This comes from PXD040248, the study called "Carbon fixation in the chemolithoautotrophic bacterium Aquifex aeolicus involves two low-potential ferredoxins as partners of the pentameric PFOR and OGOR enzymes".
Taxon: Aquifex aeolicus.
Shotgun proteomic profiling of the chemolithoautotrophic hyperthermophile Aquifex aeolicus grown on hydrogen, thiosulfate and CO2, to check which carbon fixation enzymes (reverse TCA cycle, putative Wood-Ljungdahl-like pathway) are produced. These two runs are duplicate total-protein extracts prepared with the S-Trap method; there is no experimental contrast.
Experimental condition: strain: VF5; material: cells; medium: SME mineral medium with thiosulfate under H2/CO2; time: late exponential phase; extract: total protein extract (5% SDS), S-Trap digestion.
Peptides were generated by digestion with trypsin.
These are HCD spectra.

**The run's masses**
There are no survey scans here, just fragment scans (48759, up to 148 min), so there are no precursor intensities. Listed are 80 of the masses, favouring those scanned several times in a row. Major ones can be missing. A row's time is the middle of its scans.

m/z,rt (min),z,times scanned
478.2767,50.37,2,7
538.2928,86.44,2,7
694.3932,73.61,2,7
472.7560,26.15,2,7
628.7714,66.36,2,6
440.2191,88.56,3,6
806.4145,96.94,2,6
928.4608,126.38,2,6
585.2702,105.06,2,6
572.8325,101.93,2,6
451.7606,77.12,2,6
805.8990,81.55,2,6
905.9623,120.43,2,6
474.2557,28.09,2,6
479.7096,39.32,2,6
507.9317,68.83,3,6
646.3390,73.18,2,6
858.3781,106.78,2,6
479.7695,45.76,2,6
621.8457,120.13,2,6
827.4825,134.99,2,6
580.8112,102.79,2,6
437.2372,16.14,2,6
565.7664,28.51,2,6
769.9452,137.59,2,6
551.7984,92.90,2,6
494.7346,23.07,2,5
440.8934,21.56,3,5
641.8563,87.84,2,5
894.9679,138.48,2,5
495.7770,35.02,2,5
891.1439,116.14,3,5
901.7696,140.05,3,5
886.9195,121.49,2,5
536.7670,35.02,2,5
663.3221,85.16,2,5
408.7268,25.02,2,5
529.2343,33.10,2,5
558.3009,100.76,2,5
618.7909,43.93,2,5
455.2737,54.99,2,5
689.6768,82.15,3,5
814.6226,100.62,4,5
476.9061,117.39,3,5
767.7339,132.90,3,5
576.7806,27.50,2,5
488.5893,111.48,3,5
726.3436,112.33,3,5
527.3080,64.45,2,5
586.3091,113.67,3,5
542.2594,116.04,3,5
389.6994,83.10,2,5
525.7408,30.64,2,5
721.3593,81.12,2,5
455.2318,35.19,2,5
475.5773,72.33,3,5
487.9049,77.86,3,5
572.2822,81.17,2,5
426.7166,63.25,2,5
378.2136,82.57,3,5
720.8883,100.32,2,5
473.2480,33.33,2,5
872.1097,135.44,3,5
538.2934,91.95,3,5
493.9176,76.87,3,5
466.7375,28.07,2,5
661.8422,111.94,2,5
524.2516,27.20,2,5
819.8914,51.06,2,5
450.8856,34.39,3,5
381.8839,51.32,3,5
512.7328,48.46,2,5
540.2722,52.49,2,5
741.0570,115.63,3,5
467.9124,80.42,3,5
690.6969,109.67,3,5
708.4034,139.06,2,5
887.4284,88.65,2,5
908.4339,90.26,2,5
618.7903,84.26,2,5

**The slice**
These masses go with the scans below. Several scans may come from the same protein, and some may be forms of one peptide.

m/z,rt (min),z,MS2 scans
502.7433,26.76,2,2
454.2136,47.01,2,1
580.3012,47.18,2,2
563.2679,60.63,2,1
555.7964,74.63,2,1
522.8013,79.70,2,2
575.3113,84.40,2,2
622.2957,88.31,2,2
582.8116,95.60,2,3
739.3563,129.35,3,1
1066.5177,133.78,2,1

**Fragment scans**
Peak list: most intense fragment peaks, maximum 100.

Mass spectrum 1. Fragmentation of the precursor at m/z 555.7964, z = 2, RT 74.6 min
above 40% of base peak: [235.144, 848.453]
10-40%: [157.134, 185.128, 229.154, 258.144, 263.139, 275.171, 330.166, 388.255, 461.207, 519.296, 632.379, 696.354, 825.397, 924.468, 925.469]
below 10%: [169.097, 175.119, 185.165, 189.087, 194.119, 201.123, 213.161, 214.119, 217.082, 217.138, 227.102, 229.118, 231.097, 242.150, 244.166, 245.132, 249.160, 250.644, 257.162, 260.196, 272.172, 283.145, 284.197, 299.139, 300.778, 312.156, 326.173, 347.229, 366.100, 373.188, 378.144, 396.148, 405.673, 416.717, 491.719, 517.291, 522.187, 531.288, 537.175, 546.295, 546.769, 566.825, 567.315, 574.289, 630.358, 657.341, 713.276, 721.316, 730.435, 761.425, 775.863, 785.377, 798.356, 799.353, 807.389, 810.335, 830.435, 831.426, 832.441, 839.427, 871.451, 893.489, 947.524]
Proposed sequence: YVSEIMLQK
Match probability: 0.99
Annotation: 189.087 is int(SE-CO), 217.082 is int(SE), 217.138 is int(IM-CO), 235.144 is a_2+, 242.150 is int(LQ), 245.132 is int(IM), 257.162 is y_2-H2O+, 258.144 is y_2-NH3+, 263.139 is b_2+, 275.171 is y_2+, 312.156 is int(SEI-H2O), 330.166 is int(SEI), 373.188 is int(MLQ), 388.255 is y_3+, 461.207 is b_4-H2O+, 519.296 is y_4+, 574.289 is b_5-H2O+, 632.379 is y_5+, 761.425 is y_6+, 831.426 is y_7-NH3+, 848.453 is y_7+, 947.524 is y_8+
Probably mixed in: ALVEEGYSLK (2+, m/z 554.80): 185.128 is b_2+, 260.196 is y_2+, 284.197 is b_3+, 347.229 is y_3+, 567.315 is y_5+, 696.354 is y_6+, 825.397 is y_7+, 924.468 is y_8+

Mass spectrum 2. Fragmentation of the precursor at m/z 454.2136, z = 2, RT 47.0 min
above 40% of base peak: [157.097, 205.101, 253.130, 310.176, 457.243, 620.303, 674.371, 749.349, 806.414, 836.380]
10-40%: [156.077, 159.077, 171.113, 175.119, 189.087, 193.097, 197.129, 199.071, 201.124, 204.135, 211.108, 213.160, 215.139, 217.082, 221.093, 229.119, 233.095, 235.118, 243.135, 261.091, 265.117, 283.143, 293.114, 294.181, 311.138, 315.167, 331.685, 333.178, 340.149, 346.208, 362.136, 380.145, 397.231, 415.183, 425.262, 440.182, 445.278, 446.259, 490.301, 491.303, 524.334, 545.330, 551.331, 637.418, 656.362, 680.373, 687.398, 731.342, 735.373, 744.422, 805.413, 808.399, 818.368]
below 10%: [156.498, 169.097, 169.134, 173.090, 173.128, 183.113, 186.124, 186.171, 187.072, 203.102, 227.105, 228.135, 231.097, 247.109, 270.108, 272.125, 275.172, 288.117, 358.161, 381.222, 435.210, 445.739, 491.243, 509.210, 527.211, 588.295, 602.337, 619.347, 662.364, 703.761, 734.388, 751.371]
Proposed sequence: ASEYFYK
Match probability: 0.99
Annotation: 159.077 is b_2+, 270.108 is b_3-H2O+, 288.117 is b_3+, 310.176 is y_2+, 457.243 is y_3+, 620.303 is y_4+, 731.342 is y_5-H2O+, 749.349 is y_5+, 818.368 is y_6-H2O+, 836.380 is y_6+

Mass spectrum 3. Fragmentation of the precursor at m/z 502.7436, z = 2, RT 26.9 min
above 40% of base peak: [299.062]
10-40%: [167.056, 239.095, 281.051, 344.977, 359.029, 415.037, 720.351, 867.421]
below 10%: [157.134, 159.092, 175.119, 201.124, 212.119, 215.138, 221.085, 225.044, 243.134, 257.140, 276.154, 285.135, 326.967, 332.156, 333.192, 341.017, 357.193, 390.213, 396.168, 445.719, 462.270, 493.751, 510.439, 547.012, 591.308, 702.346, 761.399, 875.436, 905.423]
Proposed sequence: HFEELSSR
Match probability: 0.99
Annotation: 175.119 is y_1+, 257.140 is a_2+, 285.135 is b_2+, 332.156 is y_3-NH3+, 396.168 is b_3-H2O+, 462.270 is y_4+, 591.308 is y_5+, 702.346 is y_6-H2O+, 720.351 is y_6+, 867.421 is y_7+

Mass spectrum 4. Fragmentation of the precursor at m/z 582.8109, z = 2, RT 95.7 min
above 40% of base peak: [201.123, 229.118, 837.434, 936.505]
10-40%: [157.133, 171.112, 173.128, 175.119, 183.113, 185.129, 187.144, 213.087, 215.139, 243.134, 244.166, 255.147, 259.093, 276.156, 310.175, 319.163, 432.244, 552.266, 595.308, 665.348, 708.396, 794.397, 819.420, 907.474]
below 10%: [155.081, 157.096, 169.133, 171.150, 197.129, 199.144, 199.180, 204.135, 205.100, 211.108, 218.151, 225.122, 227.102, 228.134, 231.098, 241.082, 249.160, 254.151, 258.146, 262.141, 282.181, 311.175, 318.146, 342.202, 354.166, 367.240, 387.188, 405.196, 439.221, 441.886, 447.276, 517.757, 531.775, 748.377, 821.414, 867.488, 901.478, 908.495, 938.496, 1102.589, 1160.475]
Proposed sequence: EVVELYLGDK
Match probability: 0.99
Annotation: 171.112 is int(LG), 171.150 is int(VV-CO), 199.144 is int(VV), 201.123 is a_2+, 211.108 is b_2-H2O+, 215.139 is int(EL-CO), 225.122 is int(EL-H2O), 229.118 is b_2+, 243.134 is int(EL), 262.141 is y_2+, 310.175 is b_3-H2O+, 319.163 is y_3+, 342.202 is int(VEL), 432.244 is y_4+, 439.221 is b_4-H2O+, 595.308 is y_5+, 708.396 is y_6+, 819.420 is y_7-H2O+, 837.434 is y_7+, 936.505 is y_8+
Probably mixed in: EELELFEEK (2+, m/z 583.29): 259.093 is b_2+, 276.156 is y_2+, 405.196 is y_3+, 552.266 is y_4+, 665.348 is y_5+, 794.397 is y_6+, 907.474 is y_7+

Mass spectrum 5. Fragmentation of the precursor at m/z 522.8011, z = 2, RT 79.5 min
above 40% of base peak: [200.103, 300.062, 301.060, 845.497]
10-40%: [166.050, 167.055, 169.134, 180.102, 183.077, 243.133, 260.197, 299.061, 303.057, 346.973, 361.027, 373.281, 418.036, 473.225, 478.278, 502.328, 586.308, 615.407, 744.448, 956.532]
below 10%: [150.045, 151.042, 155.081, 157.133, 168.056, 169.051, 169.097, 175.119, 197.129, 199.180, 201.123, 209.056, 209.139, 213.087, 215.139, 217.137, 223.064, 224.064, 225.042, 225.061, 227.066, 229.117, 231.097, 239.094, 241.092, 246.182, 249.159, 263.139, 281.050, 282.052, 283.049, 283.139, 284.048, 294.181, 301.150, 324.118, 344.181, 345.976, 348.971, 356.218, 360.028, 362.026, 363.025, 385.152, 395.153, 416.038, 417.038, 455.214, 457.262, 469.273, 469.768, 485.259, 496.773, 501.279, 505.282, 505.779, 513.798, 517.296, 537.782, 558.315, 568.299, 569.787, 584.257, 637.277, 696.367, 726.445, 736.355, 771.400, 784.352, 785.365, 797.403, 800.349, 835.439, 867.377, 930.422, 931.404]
Proposed sequence: AQTELELLK
Match probability: 0.99
Annotation: 183.077 is b_2-NH3+, 200.103 is b_2+, 260.197 is y_2+, 283.139 is b_3-H2O+, 301.150 is b_3+, 344.181 is int(TEL), 356.218 is int(LEL), 373.281 is y_3+, 473.225 is int(TELE), 478.278 is y_8-H2O++, 485.259 is int(ELEL), 502.328 is y_4+, 513.798 is p-H2O++, 615.407 is y_5+, 726.445 is y_6-H2O+, 744.448 is y_6+, 845.497 is y_7+, 956.532 is y_8-NH3+

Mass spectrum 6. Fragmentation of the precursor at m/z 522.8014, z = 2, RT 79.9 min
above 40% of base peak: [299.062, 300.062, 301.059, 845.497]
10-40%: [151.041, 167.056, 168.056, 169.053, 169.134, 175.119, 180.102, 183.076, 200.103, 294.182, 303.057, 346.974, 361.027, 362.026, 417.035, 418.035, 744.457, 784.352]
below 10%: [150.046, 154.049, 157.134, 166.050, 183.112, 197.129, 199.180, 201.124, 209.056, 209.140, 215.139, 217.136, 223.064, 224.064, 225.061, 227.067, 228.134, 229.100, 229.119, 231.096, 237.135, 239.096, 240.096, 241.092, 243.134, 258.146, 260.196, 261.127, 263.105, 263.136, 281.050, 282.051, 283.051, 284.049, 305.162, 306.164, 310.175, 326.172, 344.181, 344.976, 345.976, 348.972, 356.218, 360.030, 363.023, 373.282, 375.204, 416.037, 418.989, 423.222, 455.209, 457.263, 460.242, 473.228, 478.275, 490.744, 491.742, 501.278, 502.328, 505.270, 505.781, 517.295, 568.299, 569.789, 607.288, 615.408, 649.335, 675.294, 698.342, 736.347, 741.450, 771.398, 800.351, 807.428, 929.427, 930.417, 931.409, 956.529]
Same precursor as scan 5 and at about the same time. Recurring here: that scan's b_2+, y_2+, y_3+, y_4+, y_5+, y_6+ and y_7+.
Proposed sequence: AQTELELLK
Match probability: 0.90
Annotation: 183.076 is b_2-NH3+, 200.103 is b_2+, 260.196 is y_2+, 373.282 is y_3+, 478.275 is y_8-H2O++, 502.328 is y_4+, 615.408 is y_5+, 744.457 is y_6+, 845.497 is y_7+, 956.529 is y_8-NH3+

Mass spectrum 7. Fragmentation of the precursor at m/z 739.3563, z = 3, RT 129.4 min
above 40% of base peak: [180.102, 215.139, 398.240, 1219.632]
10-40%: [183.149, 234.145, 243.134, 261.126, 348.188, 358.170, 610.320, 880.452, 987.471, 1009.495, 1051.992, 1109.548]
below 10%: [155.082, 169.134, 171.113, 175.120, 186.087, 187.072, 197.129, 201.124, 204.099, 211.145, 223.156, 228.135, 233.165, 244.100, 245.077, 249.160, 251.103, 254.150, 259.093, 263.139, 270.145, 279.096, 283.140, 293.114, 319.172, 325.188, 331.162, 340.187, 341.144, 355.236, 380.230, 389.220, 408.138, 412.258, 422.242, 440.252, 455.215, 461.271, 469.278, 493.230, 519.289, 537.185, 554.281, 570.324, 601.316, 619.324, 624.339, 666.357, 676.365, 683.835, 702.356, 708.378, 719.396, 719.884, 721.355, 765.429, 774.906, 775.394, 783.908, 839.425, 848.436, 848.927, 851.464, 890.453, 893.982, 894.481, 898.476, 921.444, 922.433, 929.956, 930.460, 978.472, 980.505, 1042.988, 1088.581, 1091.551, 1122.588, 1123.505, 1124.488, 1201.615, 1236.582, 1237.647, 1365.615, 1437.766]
Proposed sequence: LEDYEESLKEEINYINSK
Match probability: 0.99
Annotation: 201.124 is int(SL), 215.139 is a_2+, 228.135 is int(IN), 234.145 is y_2+, 243.134 is b_2+, 245.077 is int(ED), 251.103 is int(DY-CO), 259.093 is int(EE), 279.096 is int(DY), 293.114 is int(YE), 331.162 is y_3-NH3+, 348.188 is y_3+, 408.138 is int(EDY), 461.271 is y_4+, 537.185 is int(EDYE), 610.320 is y_10-H2O++, 619.324 is y_10++, 624.339 is y_5+, 721.355 is y_6-NH3+, 774.906 is y_13-H2O++, 775.394 is y_13-NH3++, 783.908 is y_13++, 839.425 is y_14-H2O++, 848.436 is y_14++, 851.464 is y_7+, 921.444 is y_15-NH3++, 929.956 is y_15++, 930.460 is y_15++ 13C, 978.472 is y_16-H2O++, 980.505 is y_8+, 987.471 is y_16++, 1042.988 is y_17-H2O++, 1051.992 is y_17++, 1091.551 is y_9-H2O+, 1109.548 is y_9+, 1219.632 is y_10-H2O+, 1237.647 is y_10+, 1365.615 is b_11+, 1437.766 is y_12+

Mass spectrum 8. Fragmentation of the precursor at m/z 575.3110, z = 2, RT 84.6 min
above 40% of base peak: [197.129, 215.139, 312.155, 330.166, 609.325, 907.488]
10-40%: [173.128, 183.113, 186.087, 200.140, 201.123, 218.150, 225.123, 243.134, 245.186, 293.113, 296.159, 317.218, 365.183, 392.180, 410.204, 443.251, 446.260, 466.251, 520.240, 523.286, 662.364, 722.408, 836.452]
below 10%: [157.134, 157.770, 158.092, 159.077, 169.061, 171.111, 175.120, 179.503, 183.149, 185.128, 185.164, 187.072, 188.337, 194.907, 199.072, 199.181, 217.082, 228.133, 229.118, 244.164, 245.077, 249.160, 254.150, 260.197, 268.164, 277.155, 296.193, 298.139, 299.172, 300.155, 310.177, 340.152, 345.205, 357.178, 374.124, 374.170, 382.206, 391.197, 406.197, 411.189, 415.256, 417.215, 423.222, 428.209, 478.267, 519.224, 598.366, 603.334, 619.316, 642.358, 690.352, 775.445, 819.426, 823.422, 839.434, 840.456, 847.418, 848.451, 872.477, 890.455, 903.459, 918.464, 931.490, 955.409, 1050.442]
Proposed sequence: ELANIYEVAK
Match probability: 0.99
Annotation: 157.134 is int(LA-CO), 158.092 is int(AN-CO), 171.111 is int(VA), 185.128 is int(LA), 186.087 is int(AN), 200.140 is y_2-H2O+, 201.123 is y_2-NH3+, 215.139 is a_2+, 218.150 is y_2+, 225.123 is b_2-H2O+, 228.133 is int(NI), 229.118 is int(EV), 243.134 is b_2+, 249.160 is int(IY-CO), 277.155 is int(IY), 293.113 is int(YE), 296.159 is b_3-H2O+, 299.172 is int(LAN), 300.155 is int(EVA), 317.218 is y_3+, 374.170 is int(YEV-H2O), 391.197 is int(NIY), 392.180 is int(YEV), 406.197 is int(IYE), 410.204 is b_4-H2O+, 411.189 is b_4-NH3+, 446.260 is y_4+, 520.240 is int(NIYE), 523.286 is b_5-H2O+, 609.325 is y_5+, 722.408 is y_6+, 819.426 is y_7-NH3+, 836.452 is y_7+, 890.455 is y_8-NH3+, 907.488 is y_8+

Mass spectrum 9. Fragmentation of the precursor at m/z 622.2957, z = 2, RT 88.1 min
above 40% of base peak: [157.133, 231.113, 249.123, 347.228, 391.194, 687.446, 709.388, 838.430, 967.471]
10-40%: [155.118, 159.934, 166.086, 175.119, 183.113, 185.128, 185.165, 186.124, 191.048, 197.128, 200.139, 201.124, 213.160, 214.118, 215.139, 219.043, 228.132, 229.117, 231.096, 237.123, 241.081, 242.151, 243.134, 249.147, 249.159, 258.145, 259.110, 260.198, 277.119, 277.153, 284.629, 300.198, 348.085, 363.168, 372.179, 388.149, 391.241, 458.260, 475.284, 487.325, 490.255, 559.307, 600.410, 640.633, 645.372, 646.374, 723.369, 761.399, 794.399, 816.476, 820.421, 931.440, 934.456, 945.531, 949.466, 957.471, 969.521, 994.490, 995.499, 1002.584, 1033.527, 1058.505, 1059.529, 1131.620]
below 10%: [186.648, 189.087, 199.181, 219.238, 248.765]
Proposed sequence: EFEESFQSLK
Match probability: 0.99
Annotation: 249.123 is a_2+, 259.110 is b_2-H2O+, 260.198 is y_2+, 277.119 is b_2+, 347.228 is y_3+, 363.168 is int(SFQ), 388.149 is b_3-H2O+, 458.260 is y_4-NH3+, 475.284 is y_4+, 709.388 is y_6+, 820.421 is y_7-H2O+, 838.430 is y_7+, 949.466 is y_8-H2O+, 967.471 is y_8+

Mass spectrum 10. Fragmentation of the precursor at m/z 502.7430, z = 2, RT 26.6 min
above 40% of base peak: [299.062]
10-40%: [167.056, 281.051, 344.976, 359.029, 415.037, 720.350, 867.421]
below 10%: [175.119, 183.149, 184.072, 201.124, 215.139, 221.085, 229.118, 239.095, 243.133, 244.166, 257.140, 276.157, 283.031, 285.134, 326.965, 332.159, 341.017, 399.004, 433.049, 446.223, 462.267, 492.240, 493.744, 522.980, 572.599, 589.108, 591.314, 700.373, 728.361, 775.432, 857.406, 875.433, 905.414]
The same precursor as scan 3 and at about the same time. Recurring here: scan 3's b_2+, y_1+, y_4+, y_5+, y_6+ and y_7+.
Proposed sequence: HFEELSSR
Match probability: 0.90
Annotation: 175.119 is y_1+, 257.140 is a_2+, 285.134 is b_2+, 332.159 is y_3-NH3+, 462.267 is y_4+, 591.314 is y_5+, 720.350 is y_6+, 867.421 is y_7+

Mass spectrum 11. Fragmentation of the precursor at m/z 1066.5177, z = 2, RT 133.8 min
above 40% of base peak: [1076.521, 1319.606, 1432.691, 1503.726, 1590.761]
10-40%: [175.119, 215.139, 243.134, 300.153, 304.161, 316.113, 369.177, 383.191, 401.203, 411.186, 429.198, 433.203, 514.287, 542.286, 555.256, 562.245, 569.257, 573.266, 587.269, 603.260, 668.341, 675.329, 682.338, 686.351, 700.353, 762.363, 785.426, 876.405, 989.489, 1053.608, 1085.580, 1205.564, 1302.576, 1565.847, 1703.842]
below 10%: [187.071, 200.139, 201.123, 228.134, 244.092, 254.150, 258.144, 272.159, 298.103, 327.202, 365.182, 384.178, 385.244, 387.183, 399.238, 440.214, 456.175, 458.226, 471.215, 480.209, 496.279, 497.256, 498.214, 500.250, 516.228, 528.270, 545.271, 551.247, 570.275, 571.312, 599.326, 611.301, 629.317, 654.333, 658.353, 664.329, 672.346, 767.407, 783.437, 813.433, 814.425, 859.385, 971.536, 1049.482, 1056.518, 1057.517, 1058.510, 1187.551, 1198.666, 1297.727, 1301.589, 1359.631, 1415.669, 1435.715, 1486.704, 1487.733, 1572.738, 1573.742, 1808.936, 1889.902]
Proposed sequence: LEGELSALNESINSLEEER
Match probability: 0.99
Annotation: 175.119 is y_1+, 187.071 is int(EG), 200.139 is int(LN-CO), 201.123 is int(LS), 215.139 is a_2+, 228.134 is int(LN), 243.134 is b_2+, 244.092 is int(NE), 272.159 is a_3+, 298.103 is int(EGE-H2O), 300.153 is b_3+, 304.161 is y_2+, 316.113 is int(EGE), 385.244 is int(LSAL), 401.203 is a_4+, 411.186 is b_4-H2O+, 429.198 is b_4+, 433.203 is y_3+, 514.287 is a_5+, 542.286 is b_5+, 562.245 is y_4+, 611.301 is b_6-H2O+, 629.317 is b_6+, 675.329 is y_5+, 682.338 is b_7-H2O+, 700.353 is b_7+, 762.363 is y_6+, 813.433 is b_8+, 859.385 is y_7-NH3+, 876.405 is y_7+, 989.489 is y_8+, 1056.518 is b_10+, 1057.517 is p-H2O++, 1058.510 is y_9-H2O+, 1076.521 is y_9+, 1187.551 is y_10-H2O+, 1205.564 is y_10+, 1301.589 is y_11-H2O+, 1302.576 is y_11-NH3+, 1319.606 is y_11+, 1415.669 is y_12-NH3+, 1432.691 is y_12+, 1486.704 is y_13-NH3+, 1503.726 is y_13+, 1572.738 is y_14-H2O+, 1573.742 is y_14-NH3+, 1590.761 is y_14+, 1703.842 is y_15+, 1889.902 is y_17+

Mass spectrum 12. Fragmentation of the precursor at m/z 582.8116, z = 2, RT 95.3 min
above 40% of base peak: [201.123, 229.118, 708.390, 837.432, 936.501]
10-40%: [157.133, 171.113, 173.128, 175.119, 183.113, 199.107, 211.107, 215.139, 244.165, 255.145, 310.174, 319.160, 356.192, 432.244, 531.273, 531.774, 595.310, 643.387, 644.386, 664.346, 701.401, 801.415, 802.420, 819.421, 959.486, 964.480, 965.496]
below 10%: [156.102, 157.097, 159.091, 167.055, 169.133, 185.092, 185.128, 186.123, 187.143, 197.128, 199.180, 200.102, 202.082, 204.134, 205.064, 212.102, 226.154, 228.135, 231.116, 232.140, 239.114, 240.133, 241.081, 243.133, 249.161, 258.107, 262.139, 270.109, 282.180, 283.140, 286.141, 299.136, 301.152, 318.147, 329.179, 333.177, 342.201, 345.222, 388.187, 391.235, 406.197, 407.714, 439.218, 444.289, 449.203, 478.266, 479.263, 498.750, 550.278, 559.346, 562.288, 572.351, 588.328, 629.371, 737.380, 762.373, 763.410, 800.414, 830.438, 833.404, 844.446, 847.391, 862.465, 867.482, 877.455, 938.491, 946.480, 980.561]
The same precursor as scan 4 and at about the same time. Recurring here: scan 4's b_2+, y_2+, y_3+, y_4+, y_5+, y_6+, y_7+ and y_8+.
Proposed sequence: EVVELYLGDK
Match probability: 0.99
Annotation: 201.123 is a_2+, 211.107 is b_2-H2O+, 229.118 is b_2+, 262.139 is y_2+, 286.141 is int(LGD), 301.152 is y_3-H2O+, 310.174 is b_3-H2O+, 319.160 is y_3+, 342.201 is int(VEL), 388.187 is int(ELY-H2O), 406.197 is int(ELY), 432.244 is y_4+, 439.218 is b_4-H2O+, 449.203 is int(YLGD), 595.310 is y_5+, 708.390 is y_6+, 819.421 is y_7-H2O+, 837.432 is y_7+, 936.501 is y_8+

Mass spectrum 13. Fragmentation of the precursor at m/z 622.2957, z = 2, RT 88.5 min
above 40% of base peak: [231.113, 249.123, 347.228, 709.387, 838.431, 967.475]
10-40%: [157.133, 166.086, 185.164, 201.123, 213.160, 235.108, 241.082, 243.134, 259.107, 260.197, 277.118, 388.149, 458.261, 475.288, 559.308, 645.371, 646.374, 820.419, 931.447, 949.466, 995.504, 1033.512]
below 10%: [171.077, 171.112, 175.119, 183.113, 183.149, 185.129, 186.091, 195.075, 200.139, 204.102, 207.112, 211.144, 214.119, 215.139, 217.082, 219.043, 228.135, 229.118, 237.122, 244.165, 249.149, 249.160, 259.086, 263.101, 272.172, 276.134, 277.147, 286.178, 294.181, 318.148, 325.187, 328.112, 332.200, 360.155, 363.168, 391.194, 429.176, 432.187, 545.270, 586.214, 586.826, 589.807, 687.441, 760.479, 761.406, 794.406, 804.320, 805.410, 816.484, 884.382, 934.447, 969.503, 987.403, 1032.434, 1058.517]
Same precursor as scan 9 and at about the same time. Recurring here: scan 9's b_2+, y_2+, y_3+, y_4+, y_6+, y_7+ and y_8+.
Proposed sequence: EFEESFQSLK
Match probability: 0.99
Annotation: 183.113 is int(SL-H2O), 201.123 is int(SL), 207.112 is int(SF-CO), 217.082 is int(ES), 235.108 is int(SF), 249.123 is a_2+, 259.107 is b_2-H2O+, 260.197 is y_2+, 276.134 is int(FQ), 277.118 is b_2+, 347.228 is y_3+, 363.168 is int(SFQ), 388.149 is b_3-H2O+, 458.261 is y_4-NH3+, 475.288 is y_4+, 709.387 is y_6+, 820.419 is y_7-H2O+, 838.431 is y_7+, 949.466 is y_8-H2O+, 967.475 is y_8+

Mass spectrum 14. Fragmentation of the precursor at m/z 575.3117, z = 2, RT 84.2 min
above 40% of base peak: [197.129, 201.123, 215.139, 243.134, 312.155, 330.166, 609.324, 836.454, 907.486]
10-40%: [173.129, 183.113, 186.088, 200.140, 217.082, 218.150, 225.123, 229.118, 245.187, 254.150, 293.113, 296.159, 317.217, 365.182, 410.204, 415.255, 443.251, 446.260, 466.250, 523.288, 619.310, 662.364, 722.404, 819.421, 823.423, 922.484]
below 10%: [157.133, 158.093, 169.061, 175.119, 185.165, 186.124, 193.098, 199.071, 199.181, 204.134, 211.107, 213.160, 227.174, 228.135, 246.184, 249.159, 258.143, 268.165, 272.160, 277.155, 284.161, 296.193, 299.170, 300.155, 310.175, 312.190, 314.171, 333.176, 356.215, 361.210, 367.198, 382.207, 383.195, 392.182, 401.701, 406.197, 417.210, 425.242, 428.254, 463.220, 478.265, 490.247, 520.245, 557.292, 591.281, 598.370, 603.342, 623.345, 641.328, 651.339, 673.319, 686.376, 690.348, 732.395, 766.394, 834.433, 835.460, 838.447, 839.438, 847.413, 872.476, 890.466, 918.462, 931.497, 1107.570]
The same precursor as scan 8 and at about the same time. The peaks in common include scan 8's b_2+, y_2+, y_3+, y_4+, y_5+, y_6+, y_7+ and y_8+.
Proposed sequence: ELANIYEVAK
Match probability: 0.99
Annotation: 158.093 is int(AN-CO), 186.088 is int(AN), 200.140 is y_2-H2O+, 201.123 is y_2-NH3+, 215.139 is a_2+, 218.150 is y_2+, 225.123 is b_2-H2O+, 228.135 is int(NI), 243.134 is b_2+, 249.159 is int(IY-CO), 277.155 is int(IY), 293.113 is int(YE), 296.159 is b_3-H2O+, 299.170 is int(LAN), 300.155 is int(EVA), 314.171 is b_3+, 317.217 is y_3+, 392.182 is int(YEV), 406.197 is int(IYE), 410.204 is b_4-H2O+, 428.254 is y_4-H2O+, 446.260 is y_4+, 463.220 is int(YEVA), 523.288 is b_5-H2O+, 609.324 is y_5+, 722.404 is y_6+, 819.421 is y_7-NH3+, 836.454 is y_7+, 890.466 is y_8-NH3+, 907.486 is y_8+
Probably mixed in: EVVGYIEDVK (2+, m/z 575.80): 229.118 is b_2+, 361.210 is y_3+, 490.247 is y_4+, 766.394 is y_6+, 823.423 is y_7+, 922.484 is y_8+

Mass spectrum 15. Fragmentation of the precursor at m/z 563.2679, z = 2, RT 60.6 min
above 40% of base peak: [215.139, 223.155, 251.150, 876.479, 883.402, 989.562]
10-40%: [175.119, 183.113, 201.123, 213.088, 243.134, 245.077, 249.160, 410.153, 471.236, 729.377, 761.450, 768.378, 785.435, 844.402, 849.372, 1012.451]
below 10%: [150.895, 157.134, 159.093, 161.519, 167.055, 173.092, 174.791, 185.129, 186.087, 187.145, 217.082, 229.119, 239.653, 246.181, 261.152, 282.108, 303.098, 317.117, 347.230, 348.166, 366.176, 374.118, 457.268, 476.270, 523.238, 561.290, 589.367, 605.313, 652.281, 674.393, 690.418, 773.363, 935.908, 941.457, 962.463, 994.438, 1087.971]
Proposed sequence: LEDYEESLK
Match probability: 0.99
Annotation: 215.139 is a_2+, 243.134 is b_2+, 347.230 is y_3+, 476.270 is y_4+, 605.313 is y_5+, 768.378 is y_6+, 883.402 is y_7+, 994.438 is y_8-H2O+, 1012.451 is y_8+

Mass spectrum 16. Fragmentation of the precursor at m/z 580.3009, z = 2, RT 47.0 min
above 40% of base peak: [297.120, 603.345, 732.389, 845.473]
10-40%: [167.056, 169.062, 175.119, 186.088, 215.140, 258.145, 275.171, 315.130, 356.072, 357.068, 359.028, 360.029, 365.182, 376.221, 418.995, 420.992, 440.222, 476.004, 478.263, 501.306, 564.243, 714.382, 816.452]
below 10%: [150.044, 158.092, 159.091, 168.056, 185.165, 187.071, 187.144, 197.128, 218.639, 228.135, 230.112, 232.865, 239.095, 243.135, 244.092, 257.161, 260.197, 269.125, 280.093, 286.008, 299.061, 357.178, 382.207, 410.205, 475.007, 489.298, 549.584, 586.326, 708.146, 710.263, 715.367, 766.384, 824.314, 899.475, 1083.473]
Proposed sequence: EGQLENLTQK
Match probability: 0.99
Annotation: 158.092 is int(GQ-CO), 169.062 is b_2-H2O+, 186.088 is int(GQ), 187.071 is b_2+, 187.144 is int(LT-CO), 197.128 is int(LT-H2O), 215.140 is int(LT), 228.135 is int(NL), 230.112 is int(TQ), 243.135 is int(LE), 244.092 is int(EN), 257.161 is y_2-H2O+, 258.145 is y_2-NH3+, 275.171 is y_2+, 297.120 is b_3-H2O+, 315.130 is b_3+, 357.178 is int(LEN), 376.221 is y_3+, 410.205 is b_4-H2O+, 478.263 is y_8-H2O++, 489.298 is y_4+, 603.345 is y_5+, 714.382 is y_6-H2O+, 715.367 is y_6-NH3+, 732.389 is y_6+, 845.473 is y_7+

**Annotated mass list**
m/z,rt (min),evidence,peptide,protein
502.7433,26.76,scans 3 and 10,HFEELSSR,rad50
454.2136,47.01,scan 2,ASEYFYK,rad50
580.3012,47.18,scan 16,EGQLENLTQK,rad50
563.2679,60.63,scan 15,LEDYEESLK,rad50
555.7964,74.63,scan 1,YVSEIMLQK,rad50
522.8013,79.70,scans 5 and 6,AQTELELLK,rad50
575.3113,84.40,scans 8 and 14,ELANIYEVAK,rad50
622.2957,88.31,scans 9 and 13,EFEESFQSLK,rad50
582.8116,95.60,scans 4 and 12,EVVELYLGDK,rad50
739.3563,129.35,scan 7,LEDYEESLKEEINYINSK,rad50
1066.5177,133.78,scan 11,LEGELSALNESINSLEEER,rad50

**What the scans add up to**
- Scans 1, 2, 3, 4, 5, 6, 7, 8, 9, 10, 11, 12, 13, 14, 15 and 16: 11 peptides of Probable DNA double-strand break repair Rad50 ATPase (rad50, O67124). These scans cover residues 433-442, 604-612, 634-651, 665-672, 676-694, 700-709, 713-722, 732-741, 830-838 and 843-849 of its 978 residues.